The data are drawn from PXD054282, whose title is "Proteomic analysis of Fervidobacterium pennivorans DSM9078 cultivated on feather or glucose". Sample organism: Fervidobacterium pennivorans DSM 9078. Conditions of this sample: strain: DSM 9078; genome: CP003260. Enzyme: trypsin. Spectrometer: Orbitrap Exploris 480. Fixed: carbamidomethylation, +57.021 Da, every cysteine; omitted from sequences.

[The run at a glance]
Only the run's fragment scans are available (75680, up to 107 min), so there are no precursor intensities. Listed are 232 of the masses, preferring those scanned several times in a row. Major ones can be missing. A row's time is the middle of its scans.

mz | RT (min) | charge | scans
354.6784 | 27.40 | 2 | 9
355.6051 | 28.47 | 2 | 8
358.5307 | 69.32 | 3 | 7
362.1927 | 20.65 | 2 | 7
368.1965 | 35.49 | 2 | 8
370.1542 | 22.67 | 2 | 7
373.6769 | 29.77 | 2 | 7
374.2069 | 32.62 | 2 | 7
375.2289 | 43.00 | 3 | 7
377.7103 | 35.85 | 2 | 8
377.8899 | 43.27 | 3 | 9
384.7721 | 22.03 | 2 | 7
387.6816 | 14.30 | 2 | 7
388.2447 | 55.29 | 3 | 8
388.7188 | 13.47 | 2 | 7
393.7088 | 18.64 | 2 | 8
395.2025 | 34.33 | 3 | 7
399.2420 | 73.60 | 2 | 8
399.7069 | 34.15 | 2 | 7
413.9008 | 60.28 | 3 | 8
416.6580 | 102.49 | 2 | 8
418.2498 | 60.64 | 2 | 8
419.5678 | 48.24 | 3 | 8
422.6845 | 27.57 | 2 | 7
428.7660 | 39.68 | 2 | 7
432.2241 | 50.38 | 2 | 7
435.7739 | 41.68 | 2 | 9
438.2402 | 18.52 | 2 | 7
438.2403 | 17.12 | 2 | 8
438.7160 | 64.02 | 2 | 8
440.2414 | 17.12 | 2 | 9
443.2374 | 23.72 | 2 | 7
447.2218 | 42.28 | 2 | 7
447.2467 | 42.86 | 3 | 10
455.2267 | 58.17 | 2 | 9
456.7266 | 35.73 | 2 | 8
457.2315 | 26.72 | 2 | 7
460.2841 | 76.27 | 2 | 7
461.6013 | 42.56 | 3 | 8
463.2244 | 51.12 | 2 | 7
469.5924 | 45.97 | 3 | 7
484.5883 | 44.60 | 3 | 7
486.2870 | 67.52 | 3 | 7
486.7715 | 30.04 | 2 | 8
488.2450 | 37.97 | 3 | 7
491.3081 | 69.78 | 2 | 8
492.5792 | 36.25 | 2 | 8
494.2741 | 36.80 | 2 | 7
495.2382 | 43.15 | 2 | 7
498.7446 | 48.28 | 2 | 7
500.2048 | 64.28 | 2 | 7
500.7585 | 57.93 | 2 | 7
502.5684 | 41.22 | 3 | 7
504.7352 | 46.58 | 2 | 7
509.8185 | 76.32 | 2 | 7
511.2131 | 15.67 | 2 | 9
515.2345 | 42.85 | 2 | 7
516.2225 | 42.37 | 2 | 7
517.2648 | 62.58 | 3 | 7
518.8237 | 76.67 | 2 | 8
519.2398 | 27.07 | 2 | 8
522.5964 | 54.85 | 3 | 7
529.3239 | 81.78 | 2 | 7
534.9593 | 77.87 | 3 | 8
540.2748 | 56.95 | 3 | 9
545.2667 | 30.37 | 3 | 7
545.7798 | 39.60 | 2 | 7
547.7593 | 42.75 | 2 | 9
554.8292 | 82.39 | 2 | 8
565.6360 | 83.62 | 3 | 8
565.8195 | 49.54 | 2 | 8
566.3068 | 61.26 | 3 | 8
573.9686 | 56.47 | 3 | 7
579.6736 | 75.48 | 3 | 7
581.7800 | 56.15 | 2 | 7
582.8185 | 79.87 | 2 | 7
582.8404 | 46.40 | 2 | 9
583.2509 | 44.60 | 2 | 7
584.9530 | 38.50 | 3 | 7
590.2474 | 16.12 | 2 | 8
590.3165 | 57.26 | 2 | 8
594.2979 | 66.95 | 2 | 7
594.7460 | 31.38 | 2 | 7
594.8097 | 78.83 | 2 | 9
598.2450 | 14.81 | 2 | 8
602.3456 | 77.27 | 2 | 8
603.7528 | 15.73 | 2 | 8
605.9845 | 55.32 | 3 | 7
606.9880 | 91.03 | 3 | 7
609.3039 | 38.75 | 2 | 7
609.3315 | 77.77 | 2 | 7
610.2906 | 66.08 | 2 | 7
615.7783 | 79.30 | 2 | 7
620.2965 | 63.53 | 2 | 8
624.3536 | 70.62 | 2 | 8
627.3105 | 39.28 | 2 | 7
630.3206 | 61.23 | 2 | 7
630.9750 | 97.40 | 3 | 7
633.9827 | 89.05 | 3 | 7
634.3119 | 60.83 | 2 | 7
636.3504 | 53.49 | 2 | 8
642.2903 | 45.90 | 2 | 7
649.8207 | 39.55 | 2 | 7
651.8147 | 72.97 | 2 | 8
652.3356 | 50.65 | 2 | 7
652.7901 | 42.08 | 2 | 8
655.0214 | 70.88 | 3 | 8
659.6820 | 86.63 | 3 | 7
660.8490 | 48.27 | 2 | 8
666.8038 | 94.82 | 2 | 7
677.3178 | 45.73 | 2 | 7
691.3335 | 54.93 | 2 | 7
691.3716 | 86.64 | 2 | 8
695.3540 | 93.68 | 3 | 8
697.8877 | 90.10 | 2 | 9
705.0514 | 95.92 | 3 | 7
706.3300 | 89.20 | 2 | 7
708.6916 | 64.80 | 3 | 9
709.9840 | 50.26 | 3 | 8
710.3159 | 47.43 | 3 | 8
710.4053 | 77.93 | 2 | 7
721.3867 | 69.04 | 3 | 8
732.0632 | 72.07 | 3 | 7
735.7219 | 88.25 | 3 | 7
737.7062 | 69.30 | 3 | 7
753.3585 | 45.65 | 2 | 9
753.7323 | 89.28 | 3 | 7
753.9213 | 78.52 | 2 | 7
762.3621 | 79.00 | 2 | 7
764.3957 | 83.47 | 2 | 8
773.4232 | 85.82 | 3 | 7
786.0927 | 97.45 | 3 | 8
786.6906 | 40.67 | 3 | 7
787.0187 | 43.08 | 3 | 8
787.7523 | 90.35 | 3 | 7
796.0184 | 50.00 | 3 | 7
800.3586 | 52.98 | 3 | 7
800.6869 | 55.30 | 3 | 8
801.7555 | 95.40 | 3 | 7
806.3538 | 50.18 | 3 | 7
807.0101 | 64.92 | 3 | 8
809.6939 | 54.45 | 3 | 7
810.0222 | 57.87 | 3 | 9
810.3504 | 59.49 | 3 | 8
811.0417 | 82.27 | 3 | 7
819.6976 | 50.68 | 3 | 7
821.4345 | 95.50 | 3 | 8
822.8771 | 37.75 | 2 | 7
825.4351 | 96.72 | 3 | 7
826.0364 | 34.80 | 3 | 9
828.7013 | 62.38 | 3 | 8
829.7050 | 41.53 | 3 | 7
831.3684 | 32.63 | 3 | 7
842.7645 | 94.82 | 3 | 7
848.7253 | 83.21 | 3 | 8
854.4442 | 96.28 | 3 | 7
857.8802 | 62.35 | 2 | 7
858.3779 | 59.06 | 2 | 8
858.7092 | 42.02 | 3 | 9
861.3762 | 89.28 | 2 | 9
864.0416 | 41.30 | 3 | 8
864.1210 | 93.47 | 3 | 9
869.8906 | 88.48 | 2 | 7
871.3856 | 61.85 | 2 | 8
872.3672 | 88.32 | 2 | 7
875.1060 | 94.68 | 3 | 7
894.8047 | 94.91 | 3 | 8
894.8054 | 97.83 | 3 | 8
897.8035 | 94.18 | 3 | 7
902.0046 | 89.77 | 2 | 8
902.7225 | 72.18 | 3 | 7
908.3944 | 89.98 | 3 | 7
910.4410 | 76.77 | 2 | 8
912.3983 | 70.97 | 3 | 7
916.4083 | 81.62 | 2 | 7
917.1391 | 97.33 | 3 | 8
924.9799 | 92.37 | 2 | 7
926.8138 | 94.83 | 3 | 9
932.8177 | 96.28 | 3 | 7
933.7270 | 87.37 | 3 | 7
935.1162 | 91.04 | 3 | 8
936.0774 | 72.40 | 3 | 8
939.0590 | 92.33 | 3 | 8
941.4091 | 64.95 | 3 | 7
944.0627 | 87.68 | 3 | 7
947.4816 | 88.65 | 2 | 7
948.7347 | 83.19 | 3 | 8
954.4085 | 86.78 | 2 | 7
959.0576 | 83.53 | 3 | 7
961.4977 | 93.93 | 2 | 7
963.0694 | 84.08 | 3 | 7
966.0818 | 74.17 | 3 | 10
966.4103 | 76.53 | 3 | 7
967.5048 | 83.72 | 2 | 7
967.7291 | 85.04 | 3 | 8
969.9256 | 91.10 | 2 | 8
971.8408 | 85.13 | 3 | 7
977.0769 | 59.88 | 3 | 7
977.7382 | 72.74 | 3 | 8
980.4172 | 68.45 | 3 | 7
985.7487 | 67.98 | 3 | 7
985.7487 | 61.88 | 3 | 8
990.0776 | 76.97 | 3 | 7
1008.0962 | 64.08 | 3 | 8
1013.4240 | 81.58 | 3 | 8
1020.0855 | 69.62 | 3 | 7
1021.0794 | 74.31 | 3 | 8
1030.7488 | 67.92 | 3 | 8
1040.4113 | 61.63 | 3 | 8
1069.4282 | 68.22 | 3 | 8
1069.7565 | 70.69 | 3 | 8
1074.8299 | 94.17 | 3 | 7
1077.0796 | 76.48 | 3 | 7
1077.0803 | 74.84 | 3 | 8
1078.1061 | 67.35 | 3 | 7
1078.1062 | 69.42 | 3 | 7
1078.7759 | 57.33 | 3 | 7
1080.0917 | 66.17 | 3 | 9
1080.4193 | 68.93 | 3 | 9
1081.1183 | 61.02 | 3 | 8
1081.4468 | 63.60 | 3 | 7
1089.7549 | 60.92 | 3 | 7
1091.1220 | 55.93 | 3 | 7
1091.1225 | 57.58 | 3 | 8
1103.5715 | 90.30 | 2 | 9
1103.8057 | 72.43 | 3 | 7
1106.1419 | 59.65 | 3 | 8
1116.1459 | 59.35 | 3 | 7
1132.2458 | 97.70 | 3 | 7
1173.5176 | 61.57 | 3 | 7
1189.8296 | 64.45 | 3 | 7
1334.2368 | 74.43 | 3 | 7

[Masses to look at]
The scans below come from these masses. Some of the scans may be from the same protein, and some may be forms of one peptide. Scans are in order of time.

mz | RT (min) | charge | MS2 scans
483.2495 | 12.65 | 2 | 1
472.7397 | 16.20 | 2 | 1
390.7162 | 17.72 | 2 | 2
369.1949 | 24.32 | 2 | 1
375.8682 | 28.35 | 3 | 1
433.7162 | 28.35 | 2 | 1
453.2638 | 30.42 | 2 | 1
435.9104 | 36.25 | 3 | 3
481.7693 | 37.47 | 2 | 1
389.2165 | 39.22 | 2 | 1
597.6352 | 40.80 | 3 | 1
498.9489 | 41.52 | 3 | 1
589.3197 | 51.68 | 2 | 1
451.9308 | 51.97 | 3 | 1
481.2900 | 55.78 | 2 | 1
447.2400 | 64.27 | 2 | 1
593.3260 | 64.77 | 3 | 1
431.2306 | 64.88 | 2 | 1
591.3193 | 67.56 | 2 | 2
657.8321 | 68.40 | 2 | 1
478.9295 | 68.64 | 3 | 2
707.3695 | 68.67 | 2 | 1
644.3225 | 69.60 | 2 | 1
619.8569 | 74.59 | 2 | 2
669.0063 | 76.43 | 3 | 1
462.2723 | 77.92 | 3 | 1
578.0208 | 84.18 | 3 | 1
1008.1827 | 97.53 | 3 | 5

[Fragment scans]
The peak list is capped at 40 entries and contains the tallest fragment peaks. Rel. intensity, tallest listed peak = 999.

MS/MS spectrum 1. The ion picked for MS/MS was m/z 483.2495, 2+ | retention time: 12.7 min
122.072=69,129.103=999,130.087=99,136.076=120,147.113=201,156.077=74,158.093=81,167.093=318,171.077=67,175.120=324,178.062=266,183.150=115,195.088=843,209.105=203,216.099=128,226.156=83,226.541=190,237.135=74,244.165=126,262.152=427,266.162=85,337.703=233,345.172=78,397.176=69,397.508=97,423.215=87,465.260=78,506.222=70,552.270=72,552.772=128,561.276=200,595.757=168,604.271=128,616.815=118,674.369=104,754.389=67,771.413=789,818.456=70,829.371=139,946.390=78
Best match: GHPIGASGNR (0.85)
Protein: Acetyl-CoA acetyltransferase (Ferpe_0219, H9UA27)
Fragment assignments: y1 = 175.120, y6 = 561.276, y8 = 771.413, b2 = 195.088, y1-NH3 = 158.093, y8-NH3 = 754.389, a2 = 167.093, internal GAS = 216.099

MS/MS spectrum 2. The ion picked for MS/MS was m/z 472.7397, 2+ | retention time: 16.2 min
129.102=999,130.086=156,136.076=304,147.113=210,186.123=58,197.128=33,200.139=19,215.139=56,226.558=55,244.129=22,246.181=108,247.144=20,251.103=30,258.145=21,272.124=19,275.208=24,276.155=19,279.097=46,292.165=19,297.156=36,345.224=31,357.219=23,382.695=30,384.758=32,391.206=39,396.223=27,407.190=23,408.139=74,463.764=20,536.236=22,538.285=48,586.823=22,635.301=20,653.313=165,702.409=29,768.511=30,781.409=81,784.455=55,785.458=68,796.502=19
Best match: YKDYEVK (0.99)
Protein: Outer membrane protein/protective antigen OMA87 (Ferpe_1009, H9UC75)
Fragment assignments: y1 = 147.113, y2 = 246.181, y4 = 538.285, y5 = 653.313, y6 = 781.409, y6 2+ = 391.206, b2 = 292.165, b3 = 407.190, y1-H2O = 129.102, y1-NH3 = 130.086, y5-H2O = 635.301, y6-NH3 2+ = 382.695, internal DYE = 408.139, internal KDYE = 536.236, immonium Y = 136.076

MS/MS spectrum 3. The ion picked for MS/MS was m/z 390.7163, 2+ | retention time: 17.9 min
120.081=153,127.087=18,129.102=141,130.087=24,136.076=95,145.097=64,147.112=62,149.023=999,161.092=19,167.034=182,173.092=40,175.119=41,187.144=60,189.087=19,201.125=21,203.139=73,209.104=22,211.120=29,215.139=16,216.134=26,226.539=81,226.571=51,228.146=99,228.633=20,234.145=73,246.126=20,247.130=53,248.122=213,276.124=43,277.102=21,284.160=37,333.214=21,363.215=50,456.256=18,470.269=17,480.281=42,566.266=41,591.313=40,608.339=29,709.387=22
Best match: ATQFVSK (0.99)
Protein: Sugar phosphatase of HAD superfamily (Ferpe_0294, H9UA92)
Fragment assignments: y1 = 147.112, y2 = 234.145, y3 = 333.214, y4 = 480.281, y5 = 608.339, y6 = 709.387, b2 = 173.092, y1-H2O = 129.102, y1-NH3 = 130.087, y2-H2O = 216.134, y5-NH3 = 591.313, a2 = 145.097, immonium F = 120.081

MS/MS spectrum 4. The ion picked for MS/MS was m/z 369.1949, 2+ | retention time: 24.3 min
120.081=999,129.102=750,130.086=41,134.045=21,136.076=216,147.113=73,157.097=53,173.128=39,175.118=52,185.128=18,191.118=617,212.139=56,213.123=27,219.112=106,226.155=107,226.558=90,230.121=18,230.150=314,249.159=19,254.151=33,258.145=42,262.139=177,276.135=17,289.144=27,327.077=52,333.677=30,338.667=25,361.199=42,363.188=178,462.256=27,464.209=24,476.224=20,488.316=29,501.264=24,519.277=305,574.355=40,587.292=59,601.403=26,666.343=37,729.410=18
Best match: AFGVTKD (0.99)
Protein: Acetyl-CoA acetyltransferase (Ferpe_0219, H9UA27)
Fragment assignments: y1 = 134.045, y2 = 262.139, y3 = 363.188, y4 = 462.256, y5 = 519.277, y6 = 666.343, y6 2+ = 333.677, b2 = 219.112, b3 = 276.135, y5-H2O = 501.264, a2 = 191.118, internal GV-CO = 129.102, internal GV = 157.097, internal TK-H2O = 212.139, internal TK = 230.150, internal GVT = 258.145, immonium F = 120.081

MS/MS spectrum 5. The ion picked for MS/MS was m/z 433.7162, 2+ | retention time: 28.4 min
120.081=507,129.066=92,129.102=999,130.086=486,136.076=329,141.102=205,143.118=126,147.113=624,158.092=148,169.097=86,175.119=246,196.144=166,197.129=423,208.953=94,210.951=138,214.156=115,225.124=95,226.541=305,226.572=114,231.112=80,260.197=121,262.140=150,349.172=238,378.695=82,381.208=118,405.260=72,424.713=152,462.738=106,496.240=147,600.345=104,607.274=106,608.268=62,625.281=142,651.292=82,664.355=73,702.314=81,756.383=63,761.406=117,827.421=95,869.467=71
Best match: QIEFSDK (0.99)
Protein: Glycosyl transferase group 1 (Ferpe_1110, H9UCG9)
Fragment assignments: y1 = 147.113, y2 = 262.140, y3 = 349.172, y4 = 496.240, y5 = 625.281, y1-H2O = 129.102, y1-NH3 = 130.086, y5-H2O = 607.274, b2-NH3 = 225.124, b6-H2O = 702.314, a2 = 214.156, precursor-H2O 2+ = 424.713, immonium F = 120.081

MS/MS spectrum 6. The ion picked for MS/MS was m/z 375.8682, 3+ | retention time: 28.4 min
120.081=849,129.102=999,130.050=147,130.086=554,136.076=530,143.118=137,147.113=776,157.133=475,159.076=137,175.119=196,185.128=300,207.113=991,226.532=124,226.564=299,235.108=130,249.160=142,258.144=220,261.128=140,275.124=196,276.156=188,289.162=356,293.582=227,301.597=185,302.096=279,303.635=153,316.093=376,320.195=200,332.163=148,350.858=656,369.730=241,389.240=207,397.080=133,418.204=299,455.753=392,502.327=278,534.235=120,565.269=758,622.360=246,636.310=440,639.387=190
Best match: GGTGDVHLLEK (0.99)
Protein: Riboflavin biosynthesis protein (Ferpe_0197, H9UA05)
Fragment assignments: y1 = 147.113, y2 = 276.156, y3 = 389.240, y4 = 502.327, y5 = 639.387, y5 2+ = 320.195, y6 2+ = 369.730, y8 2+ = 455.753, y1-H2O = 129.102, y1-NH3 = 130.086, y2-H2O = 258.144, y5-NH3 = 622.360, b7-H2O 2+ = 303.635

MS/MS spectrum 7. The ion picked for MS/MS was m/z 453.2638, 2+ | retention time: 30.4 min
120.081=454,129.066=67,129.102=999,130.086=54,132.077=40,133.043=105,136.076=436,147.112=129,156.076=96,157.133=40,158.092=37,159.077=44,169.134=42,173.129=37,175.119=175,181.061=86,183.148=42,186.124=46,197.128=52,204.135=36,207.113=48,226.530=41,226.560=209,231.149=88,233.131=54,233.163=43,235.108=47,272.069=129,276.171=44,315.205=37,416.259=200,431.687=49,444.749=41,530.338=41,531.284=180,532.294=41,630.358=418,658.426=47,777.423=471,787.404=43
Best match: KFVDALGR (0.99)
Protein: Sugar phosphatase of HAD superfamily (Ferpe_0294, H9UA92)
Fragment assignments: y1 = 175.119, y4 = 416.259, y5 = 531.284, y6 = 630.358, y7 = 777.423, b2 = 276.171, y1-NH3 = 158.092, precursor-NH3 2+ = 444.749, immonium F = 120.081

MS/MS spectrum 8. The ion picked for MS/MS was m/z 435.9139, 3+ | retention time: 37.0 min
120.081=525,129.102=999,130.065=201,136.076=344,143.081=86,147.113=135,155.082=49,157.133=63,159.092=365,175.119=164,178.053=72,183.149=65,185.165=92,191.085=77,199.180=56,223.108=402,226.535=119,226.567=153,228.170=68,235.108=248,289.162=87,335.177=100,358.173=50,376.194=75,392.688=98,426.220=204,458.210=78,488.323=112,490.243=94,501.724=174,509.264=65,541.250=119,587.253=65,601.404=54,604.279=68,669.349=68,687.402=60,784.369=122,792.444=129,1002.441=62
Best match: KLVFLTNNSNR (0.99)
Protein: Sugar phosphatase of HAD superfamily (Ferpe_0294, H9UA92)
Fragment assignments: y1 = 175.119, y2 = 289.162, y3 = 376.194, y5 = 604.279, b4 = 488.323, b5 = 601.404, y5-NH3 = 587.253, immonium F = 120.081

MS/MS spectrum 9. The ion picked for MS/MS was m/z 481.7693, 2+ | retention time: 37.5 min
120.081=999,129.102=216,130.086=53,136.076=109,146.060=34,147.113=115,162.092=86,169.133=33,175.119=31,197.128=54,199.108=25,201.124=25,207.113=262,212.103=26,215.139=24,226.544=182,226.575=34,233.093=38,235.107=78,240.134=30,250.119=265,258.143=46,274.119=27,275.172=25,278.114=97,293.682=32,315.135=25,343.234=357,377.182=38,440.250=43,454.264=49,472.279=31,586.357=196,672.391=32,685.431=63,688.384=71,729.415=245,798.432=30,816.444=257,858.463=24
Best match: NYVPTLQK (0.95)
Protein: Outer membrane protein/protective antigen OMA87 (Ferpe_1009, H9UC75)
Fragment assignments: y1 = 147.113, y2 = 275.172, y5 = 586.357, y5 2+ = 293.682, y6 = 685.431, b2 = 278.114, b3 = 377.182, y1-H2O = 129.102, y1-NH3 = 130.086, y2-NH3 = 258.143, y4-NH3 = 472.279, a2 = 250.119, internal PTLQ = 440.250, immonium Y = 136.076

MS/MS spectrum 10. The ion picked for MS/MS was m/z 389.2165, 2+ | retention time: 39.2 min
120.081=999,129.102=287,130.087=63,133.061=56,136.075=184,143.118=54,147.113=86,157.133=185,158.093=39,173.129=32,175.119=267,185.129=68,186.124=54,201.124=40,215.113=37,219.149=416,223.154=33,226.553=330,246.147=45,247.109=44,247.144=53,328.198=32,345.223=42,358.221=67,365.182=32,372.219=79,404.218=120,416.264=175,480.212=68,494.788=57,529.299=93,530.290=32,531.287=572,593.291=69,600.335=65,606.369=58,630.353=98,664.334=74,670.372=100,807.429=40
Relative to scan 7, this peptide measures about 128.09 Da lighter. Recurring here: scan 7's y1, y4, y5 and y6.
Best match: FVDALGR (0.99)
Protein: Sugar phosphatase of HAD superfamily (Ferpe_0294, H9UA92)
Fragment assignments: y1 = 175.119, y3 = 345.223, y4 = 416.264, y5 = 531.287, y6 = 630.353, b2 = 247.144, y1-NH3 = 158.093, y2-NH3 = 215.113, y3-NH3 = 328.198, a2 = 219.149, internal AL-CO = 157.133, internal AL = 185.129, immonium F = 120.081

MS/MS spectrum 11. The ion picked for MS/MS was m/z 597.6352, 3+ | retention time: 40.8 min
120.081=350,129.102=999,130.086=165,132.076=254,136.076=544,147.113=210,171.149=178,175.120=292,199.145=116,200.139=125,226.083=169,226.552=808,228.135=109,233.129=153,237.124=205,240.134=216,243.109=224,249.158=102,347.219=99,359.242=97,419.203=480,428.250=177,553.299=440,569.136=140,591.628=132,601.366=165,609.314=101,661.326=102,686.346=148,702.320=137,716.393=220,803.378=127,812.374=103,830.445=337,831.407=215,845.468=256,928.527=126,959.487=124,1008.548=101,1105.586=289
Best match: NQNLSEPYAELKEGAK (0.90)
Protein: Sugar phosphatase of HAD superfamily (Ferpe_0294, H9UA92)
Fragment assignments: y1 = 147.113, y8 = 845.468, y9 = 1008.548, y10 = 1105.586, y10 2+ = 553.299, y12 2+ = 661.326, b2 = 243.109, y1-H2O = 129.102, y1-NH3 = 130.086, y2-H2O = 200.139, y11-NH3 2+ = 609.314, b2-NH3 = 226.083, precursor-H2O 3+ = 591.628, internal LKEG = 428.250, immonium Y = 136.076

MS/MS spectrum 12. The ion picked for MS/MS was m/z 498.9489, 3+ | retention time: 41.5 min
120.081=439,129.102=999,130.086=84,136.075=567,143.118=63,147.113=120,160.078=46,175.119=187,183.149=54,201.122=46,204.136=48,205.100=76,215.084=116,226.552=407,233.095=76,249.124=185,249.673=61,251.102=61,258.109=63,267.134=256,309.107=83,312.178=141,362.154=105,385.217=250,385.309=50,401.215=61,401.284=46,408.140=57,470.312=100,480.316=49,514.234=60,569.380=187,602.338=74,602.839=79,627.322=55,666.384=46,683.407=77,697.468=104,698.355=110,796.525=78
Relative to scan 2, the neutral mass is about 550.36 Da heavier. Moved by the same mass, divided by the ion's charge: that scan's y1 to 697.468 (y6 here), y2 to 796.525 (y7 here), y6 2+ to 666.384 (y11 2+ here).
Best match: YKDYEVKAPLLR (0.99)
Protein: Outer membrane protein/protective antigen OMA87 (Ferpe_1009, H9UC75)
Fragment assignments: y1 = 175.119, y3 = 401.284, y4 2+ = 249.673, y5 = 569.380, y6 = 697.468, y7 = 796.525, y10 2+ = 602.338, y11 2+ = 666.384, internal DYE = 408.140, immonium Y = 136.075, y10 2+ isotope = 602.839

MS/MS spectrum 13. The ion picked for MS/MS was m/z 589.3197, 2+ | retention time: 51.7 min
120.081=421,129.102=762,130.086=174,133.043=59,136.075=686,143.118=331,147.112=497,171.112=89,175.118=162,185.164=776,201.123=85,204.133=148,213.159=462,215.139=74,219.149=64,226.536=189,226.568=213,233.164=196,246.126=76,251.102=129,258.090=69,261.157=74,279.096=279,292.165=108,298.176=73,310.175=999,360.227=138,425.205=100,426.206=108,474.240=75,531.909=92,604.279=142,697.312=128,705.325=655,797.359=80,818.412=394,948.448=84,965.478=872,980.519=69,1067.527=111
Against scan 8, this peptide measures about 128.10 Da lighter. The peaks in common include scan 8's y1 and y5. Shifted by that mass: that scan's b4 to 360.227 (b3 here).
Best match: LVFLTNNSNR (0.99)
Protein: Sugar phosphatase of HAD superfamily (Ferpe_0294, H9UA92)
Fragment assignments: y1 = 175.118, y5 = 604.279, y6 = 705.325, y7 = 818.412, y8 = 965.478, b2 = 213.159, b3 = 360.227, y8-NH3 = 948.448, y8-H2O 2+ = 474.240, a2 = 185.164, internal LT = 215.139, immonium F = 120.081

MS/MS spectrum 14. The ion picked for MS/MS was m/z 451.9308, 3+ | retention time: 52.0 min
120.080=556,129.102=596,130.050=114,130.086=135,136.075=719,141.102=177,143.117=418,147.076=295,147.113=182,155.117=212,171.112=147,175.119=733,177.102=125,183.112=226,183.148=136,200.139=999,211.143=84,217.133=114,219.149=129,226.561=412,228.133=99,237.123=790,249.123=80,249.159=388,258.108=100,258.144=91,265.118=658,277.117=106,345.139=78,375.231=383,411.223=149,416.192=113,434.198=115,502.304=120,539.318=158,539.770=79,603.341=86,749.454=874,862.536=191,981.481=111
Best match: NITYIPIKYTK (0.99)
Protein: Glycosyl transferase group 1 (Ferpe_1110, H9UCG9)
Fragment assignments: y1 = 147.113, y3 = 411.223, y4 = 539.318, y6 = 749.454, y6 2+ = 375.231, y7 = 862.536, b2 = 228.133, y1-H2O = 129.102, y1-NH3 = 130.086, a2 = 200.139, internal PIKY = 502.304, immonium Y = 136.075

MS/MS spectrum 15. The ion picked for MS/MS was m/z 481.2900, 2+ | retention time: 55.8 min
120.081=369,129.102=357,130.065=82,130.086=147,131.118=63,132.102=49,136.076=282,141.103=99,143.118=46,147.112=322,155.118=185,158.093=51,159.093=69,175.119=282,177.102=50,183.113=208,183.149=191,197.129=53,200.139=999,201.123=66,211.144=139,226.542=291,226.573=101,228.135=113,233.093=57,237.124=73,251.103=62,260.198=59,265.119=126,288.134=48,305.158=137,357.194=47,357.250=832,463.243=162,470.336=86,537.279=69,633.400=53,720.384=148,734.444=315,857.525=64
Compared with scan 14, this peptide measures about 392.21 Da lighter. The peaks in common include that scan's b2 and y1. Shifted by that mass: that scan's y6 to 357.250 (y3 here), y7 to 470.336 (y4 here).
Best match: NITYIPIK (0.99)
Protein: Glycosyl transferase group 1 (Ferpe_1110, H9UCG9)
Fragment assignments: y1 = 147.112, y2 = 260.198, y3 = 357.250, y4 = 470.336, y5 = 633.400, y6 = 734.444, b2 = 228.135, y1-H2O = 129.102, y1-NH3 = 130.086, a2 = 200.139, internal IP-CO = 183.149, internal IP = 211.144, internal TY-CO = 237.124, internal TY = 265.119, immonium Y = 136.076

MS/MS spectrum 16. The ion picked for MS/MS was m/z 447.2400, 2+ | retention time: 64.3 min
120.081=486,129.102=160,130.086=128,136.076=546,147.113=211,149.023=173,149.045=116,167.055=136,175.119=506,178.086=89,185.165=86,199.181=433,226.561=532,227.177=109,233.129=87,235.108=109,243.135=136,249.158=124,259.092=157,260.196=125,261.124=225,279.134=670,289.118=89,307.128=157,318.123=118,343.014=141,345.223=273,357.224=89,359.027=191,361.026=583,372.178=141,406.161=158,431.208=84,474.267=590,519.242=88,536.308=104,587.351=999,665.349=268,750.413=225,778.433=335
Best match: unknown

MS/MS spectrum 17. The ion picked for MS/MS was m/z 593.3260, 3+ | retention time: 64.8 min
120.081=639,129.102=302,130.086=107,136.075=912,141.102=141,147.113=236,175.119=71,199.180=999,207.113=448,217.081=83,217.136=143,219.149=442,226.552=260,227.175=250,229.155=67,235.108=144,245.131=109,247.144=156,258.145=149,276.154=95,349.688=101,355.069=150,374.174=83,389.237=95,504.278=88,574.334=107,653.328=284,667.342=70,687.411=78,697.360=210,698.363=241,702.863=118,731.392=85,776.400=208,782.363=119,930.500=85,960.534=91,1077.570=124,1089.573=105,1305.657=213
Best match: LIFVSEETKNDILEK (0.99)
Protein: Glycosyl transferase group 1 (Ferpe_1110, H9UCG9)
Fragment assignments: y1 = 147.113, y2 = 276.154, y3 = 389.237, y6 = 731.392, y8 = 960.534, y9 = 1089.573, y11 = 1305.657, y11 2+ = 653.328, y12 2+ = 702.863, y13 2+ = 776.400, b2 = 227.175, y1-H2O = 129.102, y1-NH3 = 130.086, y2-H2O = 258.145, a2 = 199.180, internal SE = 217.081, internal FV-CO = 219.149, internal FV = 247.144, immonium F = 120.081

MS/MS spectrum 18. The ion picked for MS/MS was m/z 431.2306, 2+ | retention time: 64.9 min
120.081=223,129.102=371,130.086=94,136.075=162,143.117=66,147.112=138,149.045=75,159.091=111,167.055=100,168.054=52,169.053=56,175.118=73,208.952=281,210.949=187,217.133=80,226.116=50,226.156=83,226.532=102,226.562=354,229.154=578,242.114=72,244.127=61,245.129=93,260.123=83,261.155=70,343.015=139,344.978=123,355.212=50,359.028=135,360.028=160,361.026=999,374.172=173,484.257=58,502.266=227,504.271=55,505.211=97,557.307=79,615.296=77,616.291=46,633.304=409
Best match: KPFEMPL (0.80)
Protein: Outer membrane protein/protective antigen OMA87 (Ferpe_1009, H9UC75), if the peptide is right
Fragment assignments: y2 = 229.154, b2 = 226.156, b4 = 502.266, b5 = 633.304, b3-H2O = 355.212, b4-H2O = 484.257, b5-H2O = 615.296, b5-NH3 = 616.291, internal PFE = 374.172, internal PFEM = 505.211, immonium F = 120.081

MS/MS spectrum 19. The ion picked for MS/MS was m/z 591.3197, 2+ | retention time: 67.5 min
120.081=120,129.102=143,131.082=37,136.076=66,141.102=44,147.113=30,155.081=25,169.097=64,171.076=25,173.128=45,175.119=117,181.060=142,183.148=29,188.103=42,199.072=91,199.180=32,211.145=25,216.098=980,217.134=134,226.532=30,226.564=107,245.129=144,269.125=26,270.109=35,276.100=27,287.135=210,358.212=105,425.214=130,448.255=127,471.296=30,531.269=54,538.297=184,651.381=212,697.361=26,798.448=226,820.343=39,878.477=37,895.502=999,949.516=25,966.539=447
Best match: SQAPFLISYR (0.50); alternatively SQAPFLLSYR (0.50)
Protein: Acetyl-CoA acetyltransferase (Ferpe_0219, H9UA27)
Fragment assignments (top candidate): y1 = 175.119, y3 = 425.214, y4 = 538.297, y5 = 651.381, y6 = 798.448, y7 = 895.502, y7 2+ = 448.255, y8 = 966.539, b2 = 216.098, b3 = 287.135, y7-NH3 = 878.477, y8-NH3 = 949.516, b2-NH3 = 199.072, b3-H2O = 269.125, b3-NH3 = 270.109, a2 = 188.103, internal AP-CO = 141.102, internal AP = 169.097, internal PF-CO = 217.134, internal PF = 245.129, internal PFL = 358.212, internal PFLI = 471.296, immonium F = 120.081, immonium Y = 136.076

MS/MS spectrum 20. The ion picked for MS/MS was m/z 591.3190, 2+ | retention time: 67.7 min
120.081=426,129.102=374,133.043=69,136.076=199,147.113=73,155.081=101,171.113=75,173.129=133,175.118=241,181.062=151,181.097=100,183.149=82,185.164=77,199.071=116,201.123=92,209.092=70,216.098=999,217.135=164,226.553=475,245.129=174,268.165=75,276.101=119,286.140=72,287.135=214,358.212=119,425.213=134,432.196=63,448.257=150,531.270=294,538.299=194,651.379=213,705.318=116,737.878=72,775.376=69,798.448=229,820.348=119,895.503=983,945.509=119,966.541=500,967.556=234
Best match: SQAPFLISYR (0.50); alternatively SQAPFLLSYR (0.50)
Protein: Acetyl-CoA acetyltransferase (Ferpe_0219, H9UA27)
Fragment assignments (top candidate): y1 = 175.118, y3 = 425.213, y4 = 538.299, y5 = 651.379, y6 = 798.448, y7 = 895.503, y7 2+ = 448.257, y8 = 966.541, b2 = 216.098, b3 = 287.135, b2-NH3 = 199.071, internal IS-CO = 173.129, internal IS = 201.123, internal PF-CO = 217.135, internal PF = 245.129, internal PFL = 358.212, immonium F = 120.081, immonium Y = 136.076

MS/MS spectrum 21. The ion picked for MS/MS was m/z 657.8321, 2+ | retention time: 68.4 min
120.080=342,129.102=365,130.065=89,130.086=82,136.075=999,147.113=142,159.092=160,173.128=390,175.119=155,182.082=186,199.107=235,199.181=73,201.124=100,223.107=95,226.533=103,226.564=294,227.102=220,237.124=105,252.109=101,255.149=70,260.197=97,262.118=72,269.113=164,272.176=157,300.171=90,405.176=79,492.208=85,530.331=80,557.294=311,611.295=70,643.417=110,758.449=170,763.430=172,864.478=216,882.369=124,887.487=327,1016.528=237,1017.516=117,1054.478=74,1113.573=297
Best match: EGTYTNFEILK (0.90)
Protein: Outer membrane protein/protective antigen OMA87 (Ferpe_1009, H9UC75)
Fragment assignments: y1 = 147.113, y2 = 260.197, y6 = 763.430, y7 = 864.478, y1-H2O = 129.102, y1-NH3 = 130.086, internal TNFE = 492.208, immonium F = 120.080, immonium Y = 136.075

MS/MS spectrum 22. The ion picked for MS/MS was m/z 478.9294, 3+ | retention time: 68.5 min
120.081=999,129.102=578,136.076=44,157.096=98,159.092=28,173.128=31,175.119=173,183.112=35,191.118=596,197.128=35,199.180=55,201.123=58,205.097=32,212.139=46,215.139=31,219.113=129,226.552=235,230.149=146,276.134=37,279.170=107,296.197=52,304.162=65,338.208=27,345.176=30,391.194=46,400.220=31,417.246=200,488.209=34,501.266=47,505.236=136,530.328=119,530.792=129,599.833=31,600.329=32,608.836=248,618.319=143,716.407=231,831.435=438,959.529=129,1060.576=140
Against scan 4, the neutral mass is about 697.39 Da heavier. Recurring here: scan 4's b2 and b3. Shifted by that mass: scan 4's y1 to 831.435 (y6 here), y2 to 959.529 (y7 here), y3 to 1060.576 (y8 here).
Best match: AFGVTKDWILER (0.99)
Protein: Acetyl-CoA acetyltransferase (Ferpe_0219, H9UA27)
Fragment assignments: y1 = 175.119, y2 = 304.162, y3 = 417.246, y4 = 530.328, y5 = 716.407, y6 = 831.435, y7 = 959.529, y8 = 1060.576, y8 2+ = 530.792, y10 2+ = 608.836, b2 = 219.113, b3 = 276.134, y3-NH3 = 400.220, y10-H2O 2+ = 599.833, y10-NH3 2+ = 600.329, a2 = 191.118, internal GV-CO = 129.102, internal GV = 157.096, internal VT-CO = 173.128, internal VT-H2O = 183.112, internal VT = 201.123, internal FG = 205.097, internal TK-H2O = 212.139, internal TK = 230.149, internal TKD = 345.176, immonium F = 120.081, immonium W = 159.092

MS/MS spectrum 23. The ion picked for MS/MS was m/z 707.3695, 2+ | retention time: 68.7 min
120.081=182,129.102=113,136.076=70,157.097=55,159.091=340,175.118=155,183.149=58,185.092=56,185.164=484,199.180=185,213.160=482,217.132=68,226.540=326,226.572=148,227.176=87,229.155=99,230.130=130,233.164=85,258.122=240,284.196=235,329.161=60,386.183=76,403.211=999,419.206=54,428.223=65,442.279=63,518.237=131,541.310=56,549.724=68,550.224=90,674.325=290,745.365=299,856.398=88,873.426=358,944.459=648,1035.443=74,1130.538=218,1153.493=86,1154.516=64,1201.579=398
Best match: IVAWAQAGVDPMR (0.99)
Protein: Acetyl-CoA acetyltransferase (Ferpe_0219, H9UA27)
Fragment assignments: y1 = 175.118, y3 = 403.211, y4 = 518.237, y6 = 674.325, y7 = 745.365, y8 = 873.426, y9 = 944.459, y10 = 1130.538, y11 = 1201.579, b2 = 213.160, b3 = 284.196, b5 = 541.310, y3-NH3 = 386.183, y8-NH3 = 856.398, a2 = 185.164, internal GV-CO = 129.102, internal GV = 157.097, internal AW-CO = 230.130, internal AW = 258.122, internal AWA = 329.161, immonium W = 159.091

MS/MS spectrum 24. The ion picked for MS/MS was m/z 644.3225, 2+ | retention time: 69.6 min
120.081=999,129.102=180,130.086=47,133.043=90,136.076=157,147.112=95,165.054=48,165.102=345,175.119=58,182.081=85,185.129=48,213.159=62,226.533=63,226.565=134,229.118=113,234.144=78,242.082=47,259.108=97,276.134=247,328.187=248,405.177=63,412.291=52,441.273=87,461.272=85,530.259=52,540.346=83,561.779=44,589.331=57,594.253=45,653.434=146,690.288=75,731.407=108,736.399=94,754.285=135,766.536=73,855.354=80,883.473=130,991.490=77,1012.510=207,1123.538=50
Best match: FQEFFQNLSK (0.99)
Protein: Outer membrane protein/protective antigen OMA87 (Ferpe_1009, H9UC75)
Fragment assignments: y1 = 147.112, y2 = 234.144, y4 = 461.272, y5 = 589.331, y6 = 736.399, y7 = 883.473, y8 = 1012.510, b2 = 276.134, b3 = 405.177, y1-H2O = 129.102, y1-NH3 = 130.086, y9-H2O 2+ = 561.779, b2-NH3 = 259.108, immonium F = 120.081

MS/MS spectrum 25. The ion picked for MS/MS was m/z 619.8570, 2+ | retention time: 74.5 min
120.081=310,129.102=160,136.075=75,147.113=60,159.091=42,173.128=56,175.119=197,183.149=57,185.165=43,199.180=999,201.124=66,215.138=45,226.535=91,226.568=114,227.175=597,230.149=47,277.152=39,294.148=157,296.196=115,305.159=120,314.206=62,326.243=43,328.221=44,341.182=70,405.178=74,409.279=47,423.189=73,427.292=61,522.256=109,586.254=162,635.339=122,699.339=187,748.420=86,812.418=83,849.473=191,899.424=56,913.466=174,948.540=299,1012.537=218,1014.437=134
Best match: IIVTLLYEM[Oxidation]K (0.99)
Protein: Acetyl-CoA acetyltransferase (Ferpe_0219, H9UA27)
Fragment assignments: y1 = 147.113, y2 = 294.148, y3 = 423.189, y4 = 586.254, y5 = 699.339, y6 = 812.418, y7 = 913.466, y8 = 1012.537, b2 = 227.175, b3 = 326.243, b4 = 427.292, y1-H2O = 129.102, y2-CH4SO = 230.149, y3-H2O = 405.178, y4-CH4SO = 522.256, y5-CH4SO = 635.339, y6-CH4SO = 748.420, y7-CH4SO = 849.473, y8-CH4SO = 948.540, b4-H2O = 409.279, a2 = 199.180, internal VT-CO = 173.128, internal VT = 201.124, internal TL = 215.138, internal LY = 277.152, internal IVT-H2O = 296.196, internal IVT = 314.206, internal TLL = 328.221, immonium Y = 136.075

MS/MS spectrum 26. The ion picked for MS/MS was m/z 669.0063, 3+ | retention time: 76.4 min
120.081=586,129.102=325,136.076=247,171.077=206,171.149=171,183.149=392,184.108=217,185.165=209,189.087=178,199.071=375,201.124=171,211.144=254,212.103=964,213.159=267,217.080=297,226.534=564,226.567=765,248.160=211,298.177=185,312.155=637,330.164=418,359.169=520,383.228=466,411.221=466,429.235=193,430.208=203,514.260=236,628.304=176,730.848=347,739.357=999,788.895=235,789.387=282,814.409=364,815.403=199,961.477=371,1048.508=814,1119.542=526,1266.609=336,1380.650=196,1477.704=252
Best match: ESLVVPNFASFSVNHETK (0.99)
Protein: Glycosyl transferase group 1 (Ferpe_1110, H9UCG9)
Fragment assignments: y2 = 248.160, y4 = 514.260, y5 = 628.304, y7 = 814.409, y8 = 961.477, y9 = 1048.508, y10 = 1119.542, y11 = 1266.609, y12 = 1380.650, y13 = 1477.704, y13 2+ = 739.357, y14 2+ = 788.895, b2 = 217.080, b3 = 330.164, b4 = 429.235, y1-H2O = 129.102, y13-NH3 2+ = 730.848, b2-H2O = 199.071, b3-H2O = 312.155, b4-H2O = 411.221, a2 = 189.087, internal PN-CO = 184.108, internal LV-CO = 185.165, internal SL = 201.124, internal PN = 212.103, internal LV = 213.159, internal PNF = 359.169, internal PNFA = 430.208, immonium F = 120.081

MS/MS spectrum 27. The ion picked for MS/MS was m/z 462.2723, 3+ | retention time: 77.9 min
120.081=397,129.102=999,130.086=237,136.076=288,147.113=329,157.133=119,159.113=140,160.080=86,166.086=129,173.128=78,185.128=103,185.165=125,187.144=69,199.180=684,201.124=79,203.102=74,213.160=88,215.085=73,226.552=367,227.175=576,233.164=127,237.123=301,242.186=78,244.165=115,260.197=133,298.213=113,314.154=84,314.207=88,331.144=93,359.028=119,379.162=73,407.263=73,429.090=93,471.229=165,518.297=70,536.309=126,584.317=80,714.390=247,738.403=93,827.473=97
Best match: MTVLLIGYLHPK (0.90)
Protein: Glycosyl transferase group 1 (Ferpe_1110, H9UCG9)
Fragment assignments: y1 = 147.113, y2 = 244.165, y6 = 714.390, y7 = 827.473, y1-H2O = 129.102, y1-NH3 = 130.086, b2-H2O = 215.085, b3-H2O = 314.154, immonium Y = 136.076

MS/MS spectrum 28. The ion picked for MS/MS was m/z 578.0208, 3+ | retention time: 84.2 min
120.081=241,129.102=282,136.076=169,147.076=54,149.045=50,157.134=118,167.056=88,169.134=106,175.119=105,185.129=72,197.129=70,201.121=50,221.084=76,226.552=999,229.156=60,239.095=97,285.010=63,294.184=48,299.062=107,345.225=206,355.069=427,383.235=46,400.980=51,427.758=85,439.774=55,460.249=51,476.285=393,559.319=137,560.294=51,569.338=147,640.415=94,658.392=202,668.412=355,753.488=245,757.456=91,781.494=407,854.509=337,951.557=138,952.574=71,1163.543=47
Best match: GIRLEVIPPVVVDGIR (0.99)
Protein: Riboflavin biosynthesis protein (Ferpe_0197, H9UA05)
Fragment assignments: y1 = 175.119, y3 = 345.225, y4 = 460.249, y5 = 559.319, y6 = 658.392, y7 = 757.456, y8 = 854.509, y8 2+ = 427.758, y9 = 951.557, y9 2+ = 476.285, b5 = 569.338, b6 = 668.412, b7 = 781.494, b8 2+ = 439.774, a6 = 640.415, internal PV-CO = 169.134, internal PV = 197.129

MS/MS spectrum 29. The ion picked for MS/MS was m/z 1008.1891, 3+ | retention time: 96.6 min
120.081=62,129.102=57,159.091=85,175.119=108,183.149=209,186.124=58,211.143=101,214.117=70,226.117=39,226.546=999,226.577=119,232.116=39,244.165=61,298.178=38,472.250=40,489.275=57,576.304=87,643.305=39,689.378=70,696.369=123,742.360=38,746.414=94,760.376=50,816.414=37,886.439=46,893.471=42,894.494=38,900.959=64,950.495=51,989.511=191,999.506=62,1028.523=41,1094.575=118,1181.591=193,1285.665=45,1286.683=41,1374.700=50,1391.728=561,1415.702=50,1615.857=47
Best match: none found

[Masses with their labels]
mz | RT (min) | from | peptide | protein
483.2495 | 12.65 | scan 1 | GHPIGASGNR | Acetyl-CoA acetyltransferase (H9UA27)
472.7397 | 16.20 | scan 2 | YKDYEVK | Outer membrane protein/protective antigen OMA87 (H9UC75)
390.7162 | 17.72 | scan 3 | ATQFVSK | Sugar phosphatase of HAD superfamily (H9UA92)
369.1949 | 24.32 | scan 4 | AFGVTKD | Acetyl-CoA acetyltransferase (H9UA27)
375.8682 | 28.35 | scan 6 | GGTGDVHLLEK | Riboflavin biosynthesis protein (H9UA05)
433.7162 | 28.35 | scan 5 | QIEFSDK | Glycosyl transferase group 1 (H9UCG9)
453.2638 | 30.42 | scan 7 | KFVDALGR | Sugar phosphatase of HAD superfamily (H9UA92)
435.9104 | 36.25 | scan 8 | KLVFLTNNSNR | Sugar phosphatase of HAD superfamily (H9UA92)
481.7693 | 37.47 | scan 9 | NYVPTLQK | Outer membrane protein/protective antigen OMA87 (H9UC75)
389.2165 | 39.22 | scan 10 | FVDALGR | Sugar phosphatase of HAD superfamily (H9UA92)
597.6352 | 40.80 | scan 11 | NQNLSEPYAELKEGAK | Sugar phosphatase of HAD superfamily (H9UA92)
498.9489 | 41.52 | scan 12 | YKDYEVKAPLLR | Outer membrane protein/protective antigen OMA87 (H9UC75)
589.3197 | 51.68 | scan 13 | LVFLTNNSNR | Sugar phosphatase of HAD superfamily (H9UA92)
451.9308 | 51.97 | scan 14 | NITYIPIKYTK | Glycosyl transferase group 1 (H9UCG9)
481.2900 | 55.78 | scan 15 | NITYIPIK | Glycosyl transferase group 1 (H9UCG9)
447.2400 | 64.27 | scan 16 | not assigned | -
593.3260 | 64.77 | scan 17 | LIFVSEETKNDILEK | Glycosyl transferase group 1 (H9UCG9)
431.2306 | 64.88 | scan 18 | KPFEMPL (uncertain) | Outer membrane protein/protective antigen OMA87 (H9UC75), if the peptide is right
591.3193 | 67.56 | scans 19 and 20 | SQAPFLISYR (I or L uncertain) | Acetyl-CoA acetyltransferase (H9UA27)
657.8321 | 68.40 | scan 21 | EGTYTNFEILK | Outer membrane protein/protective antigen OMA87 (H9UC75)
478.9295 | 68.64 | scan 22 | AFGVTKDWILER | Acetyl-CoA acetyltransferase (H9UA27)
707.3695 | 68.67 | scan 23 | IVAWAQAGVDPMR | Acetyl-CoA acetyltransferase (H9UA27)
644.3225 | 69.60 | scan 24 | FQEFFQNLSK | Outer membrane protein/protective antigen OMA87 (H9UC75)
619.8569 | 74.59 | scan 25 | IIVTLLYEM[Oxidation]K | Acetyl-CoA acetyltransferase (H9UA27)
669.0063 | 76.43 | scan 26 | ESLVVPNFASFSVNHETK | Glycosyl transferase group 1 (H9UCG9)
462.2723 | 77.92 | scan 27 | MTVLLIGYLHPK | Glycosyl transferase group 1 (H9UCG9)
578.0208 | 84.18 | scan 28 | GIRLEVIPPVVVDGIR | Riboflavin biosynthesis protein (H9UA05)
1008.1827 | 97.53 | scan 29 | not assigned | -

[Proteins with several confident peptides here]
- Scans 1, 4, 19, 20, 22, 23 and 25: 6 peptides of Acetyl-CoA acetyltransferase (Ferpe_0219, H9UA27). These scans cover residues 117-126, 274-286, 332-343 and 354-373 of its 400 residues.
- Scans 2, 9, 12, 21 and 24: 5 peptides of Outer membrane protein/protective antigen OMA87 (Ferpe_1009, H9UC75). These scans cover residues 217-228, 235-252 and 313-323 of its 736 residues. Scan 18 may belong here too.
- Scans 3, 7, 8, 10, 11 and 13: 6 peptides of Sugar phosphatase of HAD superfamily (Ferpe_0294, H9UA92). These scans cover residues 5-20, 49-56, 60-70 and 154-160 of its 283 residues.
- Scans 5, 14, 15, 17, 26 and 27: 6 peptides of Glycosyl transferase group 1 (Ferpe_1110, H9UCG9). These scans cover residues 1-12, 47-57, 148-169 and 175-192 of its 363 residues.
- Scans 6 and 28: 2 peptides of Riboflavin biosynthesis protein (Ferpe_0197, H9UA05). These scans cover residues 122-132 and 138-153 of its 312 residues.